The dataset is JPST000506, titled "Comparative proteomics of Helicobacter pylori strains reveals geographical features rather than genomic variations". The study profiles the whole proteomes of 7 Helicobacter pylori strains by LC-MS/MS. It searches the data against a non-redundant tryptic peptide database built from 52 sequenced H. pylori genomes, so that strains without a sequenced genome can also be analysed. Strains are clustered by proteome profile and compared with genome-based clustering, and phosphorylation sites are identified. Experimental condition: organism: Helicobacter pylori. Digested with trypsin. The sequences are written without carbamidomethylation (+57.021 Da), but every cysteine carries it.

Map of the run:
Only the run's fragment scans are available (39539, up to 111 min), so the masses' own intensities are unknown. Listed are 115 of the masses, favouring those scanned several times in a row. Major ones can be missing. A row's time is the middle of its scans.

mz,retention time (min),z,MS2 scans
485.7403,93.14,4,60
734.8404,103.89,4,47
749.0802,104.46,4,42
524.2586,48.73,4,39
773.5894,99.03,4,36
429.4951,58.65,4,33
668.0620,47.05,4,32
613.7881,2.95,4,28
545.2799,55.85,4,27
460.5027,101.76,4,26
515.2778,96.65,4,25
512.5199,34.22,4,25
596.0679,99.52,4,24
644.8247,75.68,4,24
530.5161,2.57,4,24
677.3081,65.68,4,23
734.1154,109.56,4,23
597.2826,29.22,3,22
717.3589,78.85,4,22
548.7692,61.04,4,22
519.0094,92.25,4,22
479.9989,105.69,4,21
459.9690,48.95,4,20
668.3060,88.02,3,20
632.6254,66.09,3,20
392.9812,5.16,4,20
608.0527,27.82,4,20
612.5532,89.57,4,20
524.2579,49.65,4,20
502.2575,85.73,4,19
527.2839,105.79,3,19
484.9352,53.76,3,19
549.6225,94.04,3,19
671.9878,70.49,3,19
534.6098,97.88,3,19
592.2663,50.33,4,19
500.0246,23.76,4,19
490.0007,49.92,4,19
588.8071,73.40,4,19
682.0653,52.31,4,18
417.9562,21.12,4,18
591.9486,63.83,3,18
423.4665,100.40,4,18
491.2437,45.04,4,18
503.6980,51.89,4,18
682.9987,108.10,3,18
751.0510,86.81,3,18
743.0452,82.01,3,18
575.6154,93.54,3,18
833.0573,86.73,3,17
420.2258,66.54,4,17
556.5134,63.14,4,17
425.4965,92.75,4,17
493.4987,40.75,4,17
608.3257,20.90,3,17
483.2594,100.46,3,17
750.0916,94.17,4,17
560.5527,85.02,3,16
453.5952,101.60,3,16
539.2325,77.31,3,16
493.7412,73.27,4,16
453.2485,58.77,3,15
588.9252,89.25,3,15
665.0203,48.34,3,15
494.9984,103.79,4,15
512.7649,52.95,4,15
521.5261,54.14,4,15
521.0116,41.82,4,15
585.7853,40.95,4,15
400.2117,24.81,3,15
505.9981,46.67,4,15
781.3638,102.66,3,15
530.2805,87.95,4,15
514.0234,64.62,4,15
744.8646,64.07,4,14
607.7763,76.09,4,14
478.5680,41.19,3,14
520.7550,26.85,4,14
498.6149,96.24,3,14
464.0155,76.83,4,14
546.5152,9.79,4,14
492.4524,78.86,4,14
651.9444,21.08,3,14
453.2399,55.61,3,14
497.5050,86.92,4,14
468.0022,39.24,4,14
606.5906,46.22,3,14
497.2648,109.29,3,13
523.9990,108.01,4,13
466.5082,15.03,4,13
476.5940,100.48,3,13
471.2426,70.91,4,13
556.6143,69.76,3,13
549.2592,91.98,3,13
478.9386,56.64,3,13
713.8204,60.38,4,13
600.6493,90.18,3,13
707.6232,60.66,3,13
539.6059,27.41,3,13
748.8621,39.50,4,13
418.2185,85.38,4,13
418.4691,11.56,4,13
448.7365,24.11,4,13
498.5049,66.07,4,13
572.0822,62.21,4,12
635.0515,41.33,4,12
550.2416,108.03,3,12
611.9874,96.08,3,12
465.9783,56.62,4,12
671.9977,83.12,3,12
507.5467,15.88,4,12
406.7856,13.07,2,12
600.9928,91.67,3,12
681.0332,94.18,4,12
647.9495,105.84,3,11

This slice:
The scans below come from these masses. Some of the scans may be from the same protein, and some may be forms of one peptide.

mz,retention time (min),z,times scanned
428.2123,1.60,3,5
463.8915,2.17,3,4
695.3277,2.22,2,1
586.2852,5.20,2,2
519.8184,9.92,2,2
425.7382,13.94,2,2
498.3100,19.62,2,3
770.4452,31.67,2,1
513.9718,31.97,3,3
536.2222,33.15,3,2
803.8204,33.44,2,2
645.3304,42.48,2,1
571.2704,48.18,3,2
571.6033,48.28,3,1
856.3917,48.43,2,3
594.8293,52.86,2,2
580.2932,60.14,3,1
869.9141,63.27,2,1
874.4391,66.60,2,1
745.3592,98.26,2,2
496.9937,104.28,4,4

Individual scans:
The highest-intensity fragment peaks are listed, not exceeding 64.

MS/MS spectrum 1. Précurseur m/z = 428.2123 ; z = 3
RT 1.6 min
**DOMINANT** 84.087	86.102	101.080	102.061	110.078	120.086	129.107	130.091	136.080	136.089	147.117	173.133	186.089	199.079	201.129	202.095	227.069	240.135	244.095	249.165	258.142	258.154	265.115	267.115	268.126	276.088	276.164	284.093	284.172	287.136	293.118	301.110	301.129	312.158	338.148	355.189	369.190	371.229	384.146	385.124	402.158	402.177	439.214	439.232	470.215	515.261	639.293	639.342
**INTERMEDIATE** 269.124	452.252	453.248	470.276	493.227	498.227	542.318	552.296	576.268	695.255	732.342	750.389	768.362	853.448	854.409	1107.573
Fragment annotation:
* 147.117 = y1
* 276.164 = y2
* 439.214 = y3
* 552.296 = y4
* 639.342 = y5
* 768.362 = y6
* 287.136 = b3
* 402.158 = b4
* 515.261 = b5
* 130.091 = y1-NH3
* 258.142 = y2-H2O
* 750.389 = y6-H2O
* 269.124 = b3-H2O
* 384.146 = b4-H2O
* 385.124 = b4-NH3
* 498.227 = b5-NH3
* 301.110 = int GQD
* 493.227 = int ESLY
Peptide: TGQDIESLYEK - very strong, 99%
From: Hemolysin (F7218_05725, A0A1Q2RUL0)

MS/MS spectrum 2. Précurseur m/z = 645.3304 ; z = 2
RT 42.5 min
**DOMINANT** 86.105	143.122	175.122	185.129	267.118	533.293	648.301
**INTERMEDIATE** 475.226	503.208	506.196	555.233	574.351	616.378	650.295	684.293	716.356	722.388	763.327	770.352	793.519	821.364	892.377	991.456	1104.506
Fragment annotation:
* 175.122 = y1
* 533.293 = y4
* 648.301 = y5
* 763.327 = y6
* 892.377 = y7
* 991.456 = y8
* 1104.506 = y9
* 185.129 = b2
Peptide: IAIVEDDINMR as its M+1 isotope - very strong, 99%
From: Transcriptional regulatory protein FlgR (flgR, O25408)

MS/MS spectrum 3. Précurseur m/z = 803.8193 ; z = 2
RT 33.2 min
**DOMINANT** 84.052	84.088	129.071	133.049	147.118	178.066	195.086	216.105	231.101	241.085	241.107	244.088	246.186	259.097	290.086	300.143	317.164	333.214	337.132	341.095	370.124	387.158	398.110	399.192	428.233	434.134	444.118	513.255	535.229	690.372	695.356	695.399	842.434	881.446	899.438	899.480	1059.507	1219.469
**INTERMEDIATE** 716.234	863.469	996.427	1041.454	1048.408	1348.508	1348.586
Fragment annotation:
* 147.118 = y1
* 246.186 = y2
* 333.214 = y3
* 695.356 = y7
* 842.434 = y8
* 899.480 = y9
* 1059.507 = y10
* 1348.586 = y12
* 259.097 = b2
* 881.446 = y9-H2O
* 241.085 = b2-H2O
* 370.124 = b3-H2O
* 231.101 = a2
* 216.105 = int GGT
Peptide: EEECCGFGGTFSVK - very strong, 99%
From: (Fe-S)-binding protein (AA973_00690, A0A0J8H7M9)

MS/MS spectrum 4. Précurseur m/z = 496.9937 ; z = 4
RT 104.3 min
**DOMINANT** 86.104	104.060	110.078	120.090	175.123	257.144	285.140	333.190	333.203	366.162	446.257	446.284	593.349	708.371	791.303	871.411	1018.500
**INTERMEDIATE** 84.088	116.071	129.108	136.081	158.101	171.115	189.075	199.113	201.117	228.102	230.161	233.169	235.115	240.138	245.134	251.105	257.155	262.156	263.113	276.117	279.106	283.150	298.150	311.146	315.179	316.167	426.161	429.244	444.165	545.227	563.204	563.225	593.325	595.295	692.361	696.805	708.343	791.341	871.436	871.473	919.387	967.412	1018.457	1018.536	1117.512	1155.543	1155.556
Fragment annotation:
* 175.123 = y1
* 262.156 = y2
* 333.190 = y3
* 446.284 = y4
* 593.349 = y5
* 708.371 = y6
* 871.436 = y7
* 1018.500 = y8
* 1155.556 = y9
* 692.361 = y11++
* 189.075 = b2
* 967.412 = b9
* 696.805 = b12++
* 245.134 = y2-NH3
* 315.179 = y3-H2O
* 316.167 = y3-NH3
* 429.244 = y4-NH3
* 366.162 = int PMH
* 563.225 = int HFYD
Peptide: MGSPTKPMHFYDFLASR - very strong, 99%
From: (Fe-S)-binding protein (AA973_00690, A0A0J8H7M9)

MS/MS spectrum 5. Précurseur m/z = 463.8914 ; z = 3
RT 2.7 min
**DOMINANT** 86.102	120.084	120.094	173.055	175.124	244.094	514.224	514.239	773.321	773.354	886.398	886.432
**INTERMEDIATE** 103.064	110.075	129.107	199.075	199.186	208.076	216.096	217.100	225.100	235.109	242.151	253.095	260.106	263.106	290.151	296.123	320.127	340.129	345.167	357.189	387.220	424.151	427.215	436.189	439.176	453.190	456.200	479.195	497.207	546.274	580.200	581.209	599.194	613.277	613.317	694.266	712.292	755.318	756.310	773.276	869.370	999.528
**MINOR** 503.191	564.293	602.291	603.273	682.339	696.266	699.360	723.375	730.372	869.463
Fragment annotation:
* 175.124 = y1
* 290.151 = y2
* 427.215 = y3
* 514.239 = y4
* 613.317 = y5
* 773.321 = y6
* 886.432 = y7
* 999.528 = y8
* 564.293 = y10++
* 263.106 = b2
* 320.127 = b3
* 497.207 = y4-NH3
* 755.318 = y6-H2O
* 756.310 = y6-NH3
* 613.277 = y11-NH3++
* 120.084 = a1
* 235.109 = a2
* 242.151 = int GAL
* 244.094 = int DGA
* 340.129 = int SHD
* 110.075 = immonium H
Peptide: FDGALICVSHDR - very strong, 99%
From: a variant or close relative of Probable ATP-binding protein YbiT (RGC63_02545, A0AAW9KN08)

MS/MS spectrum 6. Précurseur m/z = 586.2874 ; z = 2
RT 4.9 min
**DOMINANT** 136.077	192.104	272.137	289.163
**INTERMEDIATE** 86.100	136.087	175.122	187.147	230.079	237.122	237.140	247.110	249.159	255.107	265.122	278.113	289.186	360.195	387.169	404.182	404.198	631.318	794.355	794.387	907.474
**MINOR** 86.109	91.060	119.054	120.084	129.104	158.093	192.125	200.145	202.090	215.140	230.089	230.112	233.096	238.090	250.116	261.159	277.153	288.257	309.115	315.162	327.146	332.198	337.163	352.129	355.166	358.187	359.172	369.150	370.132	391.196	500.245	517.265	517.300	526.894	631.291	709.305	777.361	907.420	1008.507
Fragment annotation:
* 175.122 = y1
* 289.163 = y2
* 404.182 = y3
* 517.265 = y4
* 631.318 = y5
* 794.387 = y6
* 907.474 = y7
* 1008.507 = y8
* 265.122 = b2
* 158.093 = y1-NH3
* 272.137 = y2-NH3
* 387.169 = y3-NH3
* 500.245 = y4-NH3
* 777.361 = y6-NH3
* 247.110 = b2-H2O
* 360.195 = b3-H2O
* 237.122 = a2
* 187.147 = int TI-CO
* 215.140 = int TI
* 230.079 = int N(deam)N
* 249.159 = int IY-CO
* 250.116 = int YN-CO
* 277.153 = int IY
* 278.113 = int YN
* 391.196 = int IYN
* 136.077 = immonium Y
Peptide: YTIYNIN(deam)NR - very strong, 98%
From: Hemolysin (F7218_05725, A0A1Q2RUL0)

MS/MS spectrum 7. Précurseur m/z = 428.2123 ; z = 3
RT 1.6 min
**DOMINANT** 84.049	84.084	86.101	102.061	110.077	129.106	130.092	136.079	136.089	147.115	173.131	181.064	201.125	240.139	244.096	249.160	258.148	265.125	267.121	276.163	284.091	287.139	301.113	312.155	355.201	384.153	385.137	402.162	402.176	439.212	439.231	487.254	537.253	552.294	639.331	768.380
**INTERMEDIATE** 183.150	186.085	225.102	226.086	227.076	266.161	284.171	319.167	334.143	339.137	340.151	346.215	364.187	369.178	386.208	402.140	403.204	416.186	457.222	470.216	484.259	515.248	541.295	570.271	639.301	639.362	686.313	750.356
Same precursor as scan 1 and at about the same time. The peaks in common include scan 1's b3, b4, y1, y2, y3, y4 and y5.
Fragment annotation:
* 147.115 = y1
* 276.163 = y2
* 439.212 = y3
* 552.294 = y4
* 639.331 = y5
* 768.380 = y6
* 287.139 = b3
* 402.162 = b4
* 515.248 = b5
* 258.148 = y2-H2O
* 750.356 = y6-H2O
* 384.153 = b4-H2O
* 385.137 = b4-NH3
* 487.254 = a5
* 301.113 = int GQD
* 364.187 = int SLY
* 136.079 = immonium Y
Peptide: TGQDIESLYEK - very strong, 99%
From: Hemolysin (F7218_05725, A0A1Q2RUL0)

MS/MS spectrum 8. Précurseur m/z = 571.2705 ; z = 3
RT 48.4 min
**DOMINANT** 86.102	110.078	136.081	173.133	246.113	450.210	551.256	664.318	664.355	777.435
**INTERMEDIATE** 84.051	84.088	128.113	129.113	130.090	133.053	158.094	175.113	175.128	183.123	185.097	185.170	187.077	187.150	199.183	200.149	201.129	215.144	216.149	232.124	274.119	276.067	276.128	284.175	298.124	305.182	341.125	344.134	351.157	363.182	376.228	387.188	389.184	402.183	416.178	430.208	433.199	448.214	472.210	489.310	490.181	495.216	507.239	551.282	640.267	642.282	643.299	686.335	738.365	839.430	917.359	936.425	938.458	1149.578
Fragment annotation:
* 175.113 = y1
* 363.182 = y3
* 450.210 = y4
* 551.256 = y5
* 276.128 = y5++
* 664.355 = y6
* 777.435 = y7
* 1149.578 = y11
* 201.129 = b2
* 158.094 = y1-NH3
* 433.199 = y4-NH3
* 917.359 = b9-H2O
* 173.133 = a2
* 129.113 = immonium R
Peptide: SIDCSSGEVIITSGMR - very strong, 99%
From: Probable ATP-binding protein YbiT (RGC63_02545, A0AAW9KN08)

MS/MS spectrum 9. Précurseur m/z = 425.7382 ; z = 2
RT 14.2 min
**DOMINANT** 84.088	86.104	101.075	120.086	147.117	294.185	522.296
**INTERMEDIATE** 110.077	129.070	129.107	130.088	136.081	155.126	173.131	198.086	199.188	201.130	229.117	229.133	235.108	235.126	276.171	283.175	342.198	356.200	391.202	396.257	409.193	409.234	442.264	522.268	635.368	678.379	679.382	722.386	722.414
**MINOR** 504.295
Fragment annotation:
* 147.117 = y1
* 294.185 = y2
* 409.193 = y3
* 522.296 = y4
* 635.368 = y5
* 722.414 = y6
* 129.070 = b2
* 442.264 = b5
* 129.107 = y1-H2O
* 130.088 = y1-NH3
* 276.171 = y2-H2O
* 391.202 = y3-H2O
* 504.295 = y4-H2O
* 198.086 = b3-H2O
* 101.075 = a2
* 229.117 = int ID
Peptide: GASIIDFK - very strong, 99%
From: Probable ATP-binding protein YbiT (RGC63_02545, A0AAW9KN08)

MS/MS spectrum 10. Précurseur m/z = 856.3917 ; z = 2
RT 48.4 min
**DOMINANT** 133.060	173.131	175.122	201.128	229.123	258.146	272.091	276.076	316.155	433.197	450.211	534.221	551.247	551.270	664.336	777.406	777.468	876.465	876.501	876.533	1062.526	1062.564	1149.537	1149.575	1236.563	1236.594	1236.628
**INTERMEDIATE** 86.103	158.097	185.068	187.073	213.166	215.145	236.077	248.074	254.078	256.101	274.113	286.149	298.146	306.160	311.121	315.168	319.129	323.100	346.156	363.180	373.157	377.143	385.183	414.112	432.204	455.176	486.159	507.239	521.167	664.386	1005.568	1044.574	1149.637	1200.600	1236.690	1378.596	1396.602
The same neutral mass as scan 8, in a different charge state and at about the same time. Shared peaks include scan 8's b2, y3, y4 and y11.
Fragment annotation:
* 175.122 = y1
* 306.160 = y2
* 363.180 = y3
* 450.211 = y4
* 551.270 = y5
* 664.336 = y6
* 777.406 = y7
* 876.501 = y8
* 1005.568 = y9
* 1062.564 = y10
* 1149.575 = y11
* 1236.628 = y12
* 1396.602 = y13
* 201.128 = b2
* 316.155 = b3
* 158.097 = y1-NH3
* 346.156 = y3-NH3
* 432.204 = y4-H2O
* 433.197 = y4-NH3
* 534.221 = y5-NH3
* 1044.574 = y10-H2O
* 1378.596 = y13-H2O
* 298.146 = b3-H2O
* 173.131 = a2
* 187.073 = int GE
* 229.123 = int ID
* 248.074 = int CS
Peptide: SIDCSSGEVIITSGMR - very strong, 99%
From: Probable ATP-binding protein YbiT (RGC63_02545, A0AAW9KN08)

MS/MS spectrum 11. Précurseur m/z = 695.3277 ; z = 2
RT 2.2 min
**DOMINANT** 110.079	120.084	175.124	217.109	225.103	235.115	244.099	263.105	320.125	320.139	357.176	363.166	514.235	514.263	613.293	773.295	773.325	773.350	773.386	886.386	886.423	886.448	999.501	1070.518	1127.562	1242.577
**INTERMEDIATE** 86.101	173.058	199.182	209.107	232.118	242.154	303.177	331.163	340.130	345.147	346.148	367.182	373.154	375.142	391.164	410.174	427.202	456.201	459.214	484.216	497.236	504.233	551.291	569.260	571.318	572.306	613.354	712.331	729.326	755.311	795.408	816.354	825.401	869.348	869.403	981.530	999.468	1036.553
Same neutral mass as scan 5, in a different charge state. Shared peaks include scan 5's b2, b3, y1, y4, y6 and y7.
Fragment annotation:
* 175.124 = y1
* 427.202 = y3
* 514.235 = y4
* 613.293 = y5
* 773.325 = y6
* 886.423 = y7
* 999.501 = y8
* 1070.518 = y9
* 1127.562 = y10
* 1242.577 = y11
* 263.105 = b2
* 320.125 = b3
* 391.164 = b4
* 504.233 = b5
* 410.174 = y3-NH3
* 755.311 = y6-H2O
* 869.403 = y7-NH3
* 981.530 = y8-H2O
* 373.154 = b4-H2O
* 120.084 = a1
* 235.115 = a2
* 363.166 = a4
* 173.058 = int DG
* 242.154 = int GAL
* 357.176 = int DGAL
Peptide: FDGALICVSHDR - very strong, 99%
From: a variant or close relative of Probable ATP-binding protein YbiT (RGC63_02545, A0AAW9KN08)

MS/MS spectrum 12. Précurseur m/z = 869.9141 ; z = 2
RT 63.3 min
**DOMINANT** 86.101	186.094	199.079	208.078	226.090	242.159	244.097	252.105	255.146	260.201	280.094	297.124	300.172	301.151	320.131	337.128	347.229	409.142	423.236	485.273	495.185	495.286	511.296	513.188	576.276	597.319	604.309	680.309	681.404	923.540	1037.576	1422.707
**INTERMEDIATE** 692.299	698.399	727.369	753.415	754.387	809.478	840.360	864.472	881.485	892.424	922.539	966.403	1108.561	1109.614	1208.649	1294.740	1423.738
Fragment annotation:
* 260.201 = y2
* 347.229 = y3
* 597.319 = y5
* 753.415 = y7
* 881.485 = y8
* 1109.614 = y10
* 1208.649 = y11
* 244.097 = b2
* 864.472 = y8-NH3
* 226.090 = b2-H2O
* 297.124 = b3-H2O
* 513.188 = b5-H2O
* 840.360 = b8-H2O
Peptide: ENAESVDLQGVSYSLK - very strong, 99%
From: Hemolysin (F7218_05725, A0A1Q2RUL0) (or a close relative)

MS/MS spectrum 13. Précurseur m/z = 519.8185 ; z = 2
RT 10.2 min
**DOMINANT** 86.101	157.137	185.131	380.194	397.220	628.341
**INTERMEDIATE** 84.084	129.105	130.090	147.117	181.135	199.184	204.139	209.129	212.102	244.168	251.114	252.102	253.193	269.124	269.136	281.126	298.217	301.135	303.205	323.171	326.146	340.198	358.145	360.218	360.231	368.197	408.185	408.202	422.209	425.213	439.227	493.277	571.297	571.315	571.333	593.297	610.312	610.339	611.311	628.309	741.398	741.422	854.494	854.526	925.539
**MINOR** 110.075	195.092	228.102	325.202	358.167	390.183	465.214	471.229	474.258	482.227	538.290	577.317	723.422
Fragment annotation:
* 147.117 = y1
* 204.139 = y2
* 303.205 = y3
* 360.218 = y4
* 474.258 = y5
* 571.315 = y6
* 628.341 = y7
* 741.422 = y8
* 854.494 = y9
* 925.539 = y10
* 185.131 = b2
* 298.217 = b3
* 130.090 = y1-NH3
* 611.311 = y7-NH3
* 157.137 = a2
* 212.102 = int PN
* 269.124 = int GPN
* 326.146 = int GPNG
* 368.197 = int PNGV
* 425.213 = int PNGVG
Peptide: IALIGPNGVGK - very strong, 99%
From: Probable ATP-binding protein YbiT (RGC63_02545, A0AAW9KN08)

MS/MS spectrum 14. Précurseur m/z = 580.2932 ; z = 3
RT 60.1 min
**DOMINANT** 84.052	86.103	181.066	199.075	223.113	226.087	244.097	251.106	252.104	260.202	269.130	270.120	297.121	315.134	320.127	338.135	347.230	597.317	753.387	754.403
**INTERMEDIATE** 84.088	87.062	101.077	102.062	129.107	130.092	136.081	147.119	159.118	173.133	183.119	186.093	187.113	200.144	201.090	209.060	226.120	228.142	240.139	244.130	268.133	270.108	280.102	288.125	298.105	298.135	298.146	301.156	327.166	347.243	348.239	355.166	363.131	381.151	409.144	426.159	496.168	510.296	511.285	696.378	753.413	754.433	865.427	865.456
Same neutral mass as scan 12, in a different charge state, but 3 min earlier. The peaks in common include scan 12's b2, y2, y3, y5 and y7.
Fragment annotation:
* 147.119 = y1
* 260.202 = y2
* 347.230 = y3
* 510.296 = y4
* 597.317 = y5
* 696.378 = y6
* 753.413 = y7
* 244.097 = b2
* 315.134 = b3
* 130.092 = y1-NH3
* 226.087 = b2-H2O
* 297.121 = b3-H2O
* 298.105 = b3-NH3
* 426.159 = b4-H2O
* 226.120 = int GVS-H2O
* 244.130 = int GVS
* 270.108 = int AES-H2O
* 288.125 = int AES
* 320.127 = int SYS-H2O
* 338.135 = int SYS
Peptide: ENAESVDLQGVSYSLK - strong, 95%; alternatively ENAESVNLQGVSYSLK as its M+1 isotope - very weak, 5%
Different peptides fit this precursor.
From: Hemolysin (F7218_05725, A0A1Q2RUL0) (or a close relative)

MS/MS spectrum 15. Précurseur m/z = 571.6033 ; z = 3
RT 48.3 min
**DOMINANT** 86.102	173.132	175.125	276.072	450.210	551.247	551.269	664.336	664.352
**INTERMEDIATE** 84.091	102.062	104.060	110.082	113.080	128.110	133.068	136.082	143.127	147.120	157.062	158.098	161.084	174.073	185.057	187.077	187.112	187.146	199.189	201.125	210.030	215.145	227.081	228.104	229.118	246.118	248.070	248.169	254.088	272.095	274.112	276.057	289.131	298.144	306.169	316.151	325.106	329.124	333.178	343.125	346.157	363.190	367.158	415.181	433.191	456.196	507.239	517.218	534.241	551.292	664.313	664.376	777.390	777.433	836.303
Fragment annotation:
* 175.125 = y1
* 306.169 = y2
* 363.190 = y3
* 450.210 = y4
* 551.269 = y5
* 664.352 = y6
* 777.433 = y7
* 201.125 = b2
* 316.151 = b3
* 836.303 = b8
* 158.098 = y1-NH3
* 289.131 = y2-NH3
* 346.157 = y3-NH3
* 433.191 = y4-NH3
* 534.241 = y5-NH3
* 298.144 = b3-H2O
* 173.132 = a2
Peptide: SIDCSSGEVIITSGMR as its M+1 isotope - very strong, 99%
From: Probable ATP-binding protein YbiT (RGC63_02545, A0AAW9KN08)

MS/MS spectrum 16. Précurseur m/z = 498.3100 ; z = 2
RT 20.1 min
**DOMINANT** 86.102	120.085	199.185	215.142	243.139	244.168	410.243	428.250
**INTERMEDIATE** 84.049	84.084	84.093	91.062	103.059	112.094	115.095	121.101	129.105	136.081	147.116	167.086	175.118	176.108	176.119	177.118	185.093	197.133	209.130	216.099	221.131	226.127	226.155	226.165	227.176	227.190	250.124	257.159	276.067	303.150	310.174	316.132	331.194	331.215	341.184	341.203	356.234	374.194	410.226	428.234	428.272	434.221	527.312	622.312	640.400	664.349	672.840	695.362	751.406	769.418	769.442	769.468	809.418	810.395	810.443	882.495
Fragment annotation:
* 147.116 = y1
* 244.168 = y2
* 331.194 = y3
* 428.250 = y4
* 527.312 = y5
* 640.400 = y6
* 769.442 = y7
* 882.495 = y8
* 227.176 = b2
* 129.105 = y1-H2O
* 226.155 = y2-H2O
* 410.243 = y4-H2O
* 751.406 = y7-H2O
* 199.185 = a2
Peptide: IIELVPSPK - very strong, 99%
From: Probable ATP-binding protein YbiT (RGC63_02545, A0AAW9KN08)

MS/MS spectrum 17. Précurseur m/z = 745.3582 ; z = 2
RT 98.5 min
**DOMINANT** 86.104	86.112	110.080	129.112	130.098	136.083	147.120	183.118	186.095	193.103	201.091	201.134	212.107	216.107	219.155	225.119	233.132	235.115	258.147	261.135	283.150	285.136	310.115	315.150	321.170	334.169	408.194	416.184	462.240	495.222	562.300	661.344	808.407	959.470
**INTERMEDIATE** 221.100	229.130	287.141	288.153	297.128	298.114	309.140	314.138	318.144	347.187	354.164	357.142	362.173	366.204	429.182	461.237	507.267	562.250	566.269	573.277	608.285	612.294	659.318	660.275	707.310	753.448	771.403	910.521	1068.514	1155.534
Fragment annotation: -
Peptide: no reliable match

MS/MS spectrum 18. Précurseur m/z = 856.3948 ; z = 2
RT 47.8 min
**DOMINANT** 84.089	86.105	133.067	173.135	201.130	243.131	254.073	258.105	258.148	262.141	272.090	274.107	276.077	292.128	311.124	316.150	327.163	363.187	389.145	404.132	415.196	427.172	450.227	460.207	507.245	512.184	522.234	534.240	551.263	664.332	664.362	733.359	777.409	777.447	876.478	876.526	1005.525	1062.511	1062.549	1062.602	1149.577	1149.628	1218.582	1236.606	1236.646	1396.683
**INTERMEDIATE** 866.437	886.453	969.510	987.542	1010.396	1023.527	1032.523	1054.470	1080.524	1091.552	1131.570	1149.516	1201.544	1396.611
The same precursor as scan 10. Recurring here: that scan's b2, b3, y3, y5, y6, y10, y11 and y12.
Fragment annotation:
* 363.187 = y3
* 450.227 = y4
* 551.263 = y5
* 664.332 = y6
* 777.447 = y7
* 876.478 = y8
* 1005.525 = y9
* 1062.549 = y10
* 1149.577 = y11
* 1236.606 = y12
* 1396.683 = y13
* 201.130 = b2
* 316.150 = b3
* 534.240 = y5-NH3
* 987.542 = y9-H2O
* 1131.570 = y11-H2O
* 1218.582 = y12-H2O
* 173.135 = a2
* 274.107 = int SGE
* 389.145 = int IDC
Peptide: SIDCSSGEVIITSGMR - very strong, 99%
From: Probable ATP-binding protein YbiT (RGC63_02545, A0AAW9KN08)

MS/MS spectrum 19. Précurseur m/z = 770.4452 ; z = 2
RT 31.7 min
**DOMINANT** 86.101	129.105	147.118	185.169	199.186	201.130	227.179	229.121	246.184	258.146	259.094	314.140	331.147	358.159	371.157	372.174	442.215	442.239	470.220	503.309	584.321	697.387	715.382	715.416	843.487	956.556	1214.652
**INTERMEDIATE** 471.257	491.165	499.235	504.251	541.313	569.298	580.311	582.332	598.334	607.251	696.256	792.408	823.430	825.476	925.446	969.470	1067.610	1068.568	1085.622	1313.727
Fragment annotation:
* 147.118 = y1
* 246.184 = y2
* 503.309 = y5
* 715.382 = y7
* 843.487 = y8
* 956.556 = y9
* 1085.622 = y10
* 1214.652 = y11
* 1313.727 = y12
* 227.179 = b2
* 584.321 = b5
* 697.387 = b6
* 825.476 = b7
* 598.334 = b11++
* 1067.610 = y10-H2O
* 1068.568 = y10-NH3
* 199.186 = a2
* 258.146 = int TGV
* 358.159 = int VEE
* 371.157 = int PDTG
* 372.174 = int EEL
* 470.220 = int PDTGV
Peptide: ILVEELKPDTGVVK - very strong, 99%
From: Probable ATP-binding protein YbiT (RGC63_02545, A0AAW9KN08)

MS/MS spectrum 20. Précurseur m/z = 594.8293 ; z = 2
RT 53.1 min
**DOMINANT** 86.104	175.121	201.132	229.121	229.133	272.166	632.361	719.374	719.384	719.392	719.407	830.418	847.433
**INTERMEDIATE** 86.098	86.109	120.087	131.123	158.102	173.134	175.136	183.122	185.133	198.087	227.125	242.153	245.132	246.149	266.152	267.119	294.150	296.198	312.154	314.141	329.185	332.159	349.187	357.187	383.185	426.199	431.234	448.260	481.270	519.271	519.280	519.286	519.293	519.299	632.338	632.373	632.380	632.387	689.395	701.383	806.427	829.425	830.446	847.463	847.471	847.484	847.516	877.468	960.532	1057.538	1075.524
Fragment annotation:
* 175.121 = y1
* 349.187 = y3
* 448.260 = y4
* 519.286 = y5
* 632.373 = y6
* 719.407 = y7
* 847.463 = y8
* 960.532 = y9
* 229.121 = b2
* 245.132 = y2-NH3
* 332.159 = y3-NH3
* 431.234 = y4-NH3
* 701.383 = y7-H2O
* 829.425 = y8-H2O
* 830.446 = y8-NH3
* 1057.538 = y10-H2O
* 272.166 = int SLA
* 329.185 = int IQS
* 86.098 = immonium L/I
Peptide: LDIQSLAVSSR - very strong, 99%
From: Probable ATP-binding protein YbiT (RGC63_02545, A0AAW9KN08)

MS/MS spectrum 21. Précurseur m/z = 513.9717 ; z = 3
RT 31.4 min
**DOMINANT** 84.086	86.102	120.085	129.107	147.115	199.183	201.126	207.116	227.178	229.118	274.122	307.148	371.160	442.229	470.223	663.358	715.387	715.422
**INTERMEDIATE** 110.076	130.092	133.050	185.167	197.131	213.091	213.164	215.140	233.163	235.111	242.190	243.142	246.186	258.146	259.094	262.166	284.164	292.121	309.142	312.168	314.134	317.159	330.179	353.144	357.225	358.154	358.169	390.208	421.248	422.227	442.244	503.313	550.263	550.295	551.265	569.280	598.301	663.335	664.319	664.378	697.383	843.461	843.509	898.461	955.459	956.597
Same neutral mass as scan 19, at another charge and at about the same time. The peaks in common include that scan's b2, y1, y2, y5 and y7.
Fragment annotation:
* 147.115 = y1
* 246.186 = y2
* 503.313 = y5
* 715.387 = y7
* 843.509 = y8
* 956.597 = y9
* 227.178 = b2
* 697.383 = b13++
* 129.107 = y1-H2O
* 130.092 = y1-NH3
* 199.183 = a2
Peptide: ILVEELKPDTGVVK - very strong, 99%
From: Probable ATP-binding protein YbiT (RGC63_02545, A0AAW9KN08)

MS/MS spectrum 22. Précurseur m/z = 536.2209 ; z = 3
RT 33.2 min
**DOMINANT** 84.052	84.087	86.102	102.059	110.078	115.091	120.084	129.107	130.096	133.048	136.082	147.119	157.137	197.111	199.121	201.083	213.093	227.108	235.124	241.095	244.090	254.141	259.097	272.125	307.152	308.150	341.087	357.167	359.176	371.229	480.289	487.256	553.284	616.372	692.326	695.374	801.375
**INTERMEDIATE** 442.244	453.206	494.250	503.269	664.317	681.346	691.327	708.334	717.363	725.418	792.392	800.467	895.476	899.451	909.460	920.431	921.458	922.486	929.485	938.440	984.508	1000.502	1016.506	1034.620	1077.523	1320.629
Fragment annotation:
* 480.289 = y4
* 695.374 = y7
* 899.451 = y9
* 259.097 = b2
Peptide: EEECCGFGGTFSVK - strong, 90%
From: (Fe-S)-binding protein (AA973_00690, A0A0J8H7M9)

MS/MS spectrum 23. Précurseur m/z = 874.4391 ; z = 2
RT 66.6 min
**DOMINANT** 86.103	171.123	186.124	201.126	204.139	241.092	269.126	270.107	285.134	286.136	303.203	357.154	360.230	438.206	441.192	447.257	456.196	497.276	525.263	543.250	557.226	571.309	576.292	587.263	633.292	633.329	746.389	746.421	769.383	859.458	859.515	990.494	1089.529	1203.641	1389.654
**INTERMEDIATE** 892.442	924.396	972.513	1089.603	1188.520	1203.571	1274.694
Fragment annotation:
* 204.139 = y2
* 303.203 = y3
* 360.230 = y4
* 447.257 = y5
* 576.292 = y6
* 633.329 = y7
* 746.389 = y8
* 859.515 = y9
* 990.494 = y10
* 1089.603 = y11
* 1203.641 = y12
* 1274.694 = y13
* 1389.654 = y14
* 186.124 = y2-H2O
* 972.513 = y10-H2O
* 456.196 = b5-H2O
Peptide: VASTDANVMLLGESGVGK - very strong, 99%
From: Transcriptional regulatory protein FlgR (flgR, O25408)

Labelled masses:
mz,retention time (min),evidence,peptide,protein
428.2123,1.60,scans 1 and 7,TGQDIESLYEK,Hemolysin (A0A1Q2RUL0)
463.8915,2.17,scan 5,FDGALICVSHDR,a variant or close relative of Probable ATP-binding protein YbiT (A0AAW9KN08)
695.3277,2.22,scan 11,FDGALICVSHDR,a variant or close relative of Probable ATP-binding protein YbiT (A0AAW9KN08)
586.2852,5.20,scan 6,YTIYNIN(deam)NR,Hemolysin (A0A1Q2RUL0)
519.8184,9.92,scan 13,IALIGPNGVGK,Probable ATP-binding protein YbiT (A0AAW9KN08)
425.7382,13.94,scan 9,GASIIDFK,Probable ATP-binding protein YbiT (A0AAW9KN08)
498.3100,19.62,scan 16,IIELVPSPK,Probable ATP-binding protein YbiT (A0AAW9KN08)
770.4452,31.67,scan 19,ILVEELKPDTGVVK,Probable ATP-binding protein YbiT (A0AAW9KN08)
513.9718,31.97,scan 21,ILVEELKPDTGVVK,Probable ATP-binding protein YbiT (A0AAW9KN08)
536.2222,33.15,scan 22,EEECCGFGGTFSVK,(Fe-S)-binding protein (A0A0J8H7M9)
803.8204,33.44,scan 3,EEECCGFGGTFSVK,(Fe-S)-binding protein (A0A0J8H7M9)
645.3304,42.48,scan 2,IAIVEDDINMR as its M+1 isotope,flgR
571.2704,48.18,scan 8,SIDCSSGEVIITSGMR,Probable ATP-binding protein YbiT (A0AAW9KN08)
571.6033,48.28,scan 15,SIDCSSGEVIITSGMR as its M+1 isotope,Probable ATP-binding protein YbiT (A0AAW9KN08)
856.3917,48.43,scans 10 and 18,SIDCSSGEVIITSGMR,Probable ATP-binding protein YbiT (A0AAW9KN08)
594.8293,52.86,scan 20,LDIQSLAVSSR,Probable ATP-binding protein YbiT (A0AAW9KN08)
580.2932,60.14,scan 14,ENAESVDLQGVSYSLK,Hemolysin (A0A1Q2RUL0) (or a close relative)
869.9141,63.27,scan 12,ENAESVDLQGVSYSLK,Hemolysin (A0A1Q2RUL0) (or a close relative)
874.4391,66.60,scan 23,VASTDANVMLLGESGVGK,flgR
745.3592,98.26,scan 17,unlabelled,-
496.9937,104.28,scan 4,MGSPTKPMHFYDFLASR,(Fe-S)-binding protein (A0A0J8H7M9)

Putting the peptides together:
- Scans 1, 6, 7, 12 and 14: 3 peptides of Hemolysin (F7218_05725, A0A1Q2RUL0). These scans cover residues 70-85, 162-172 and 297-305 of its 433 residues. 1 of the peptides could also come from a close relative.
- Scans 2 and 23: 2 peptides of Transcriptional regulatory protein FlgR (flgR, O25408). These scans cover residues 3-13 and 153-170 of its 381 residues.
- Scans 3, 4 and 22: 2 peptides of (Fe-S)-binding protein (AA973_00690, A0A0J8H7M9). These scans cover residues 168-181 and 223-239 of its 242 residues.
- Scans 5, 8, 9, 10, 11, 13, 15, 16, 18, 19, 20 and 21: 7 peptides of Probable ATP-binding protein YbiT (RGC63_02545, A0AAW9KN08) or of its close relatives.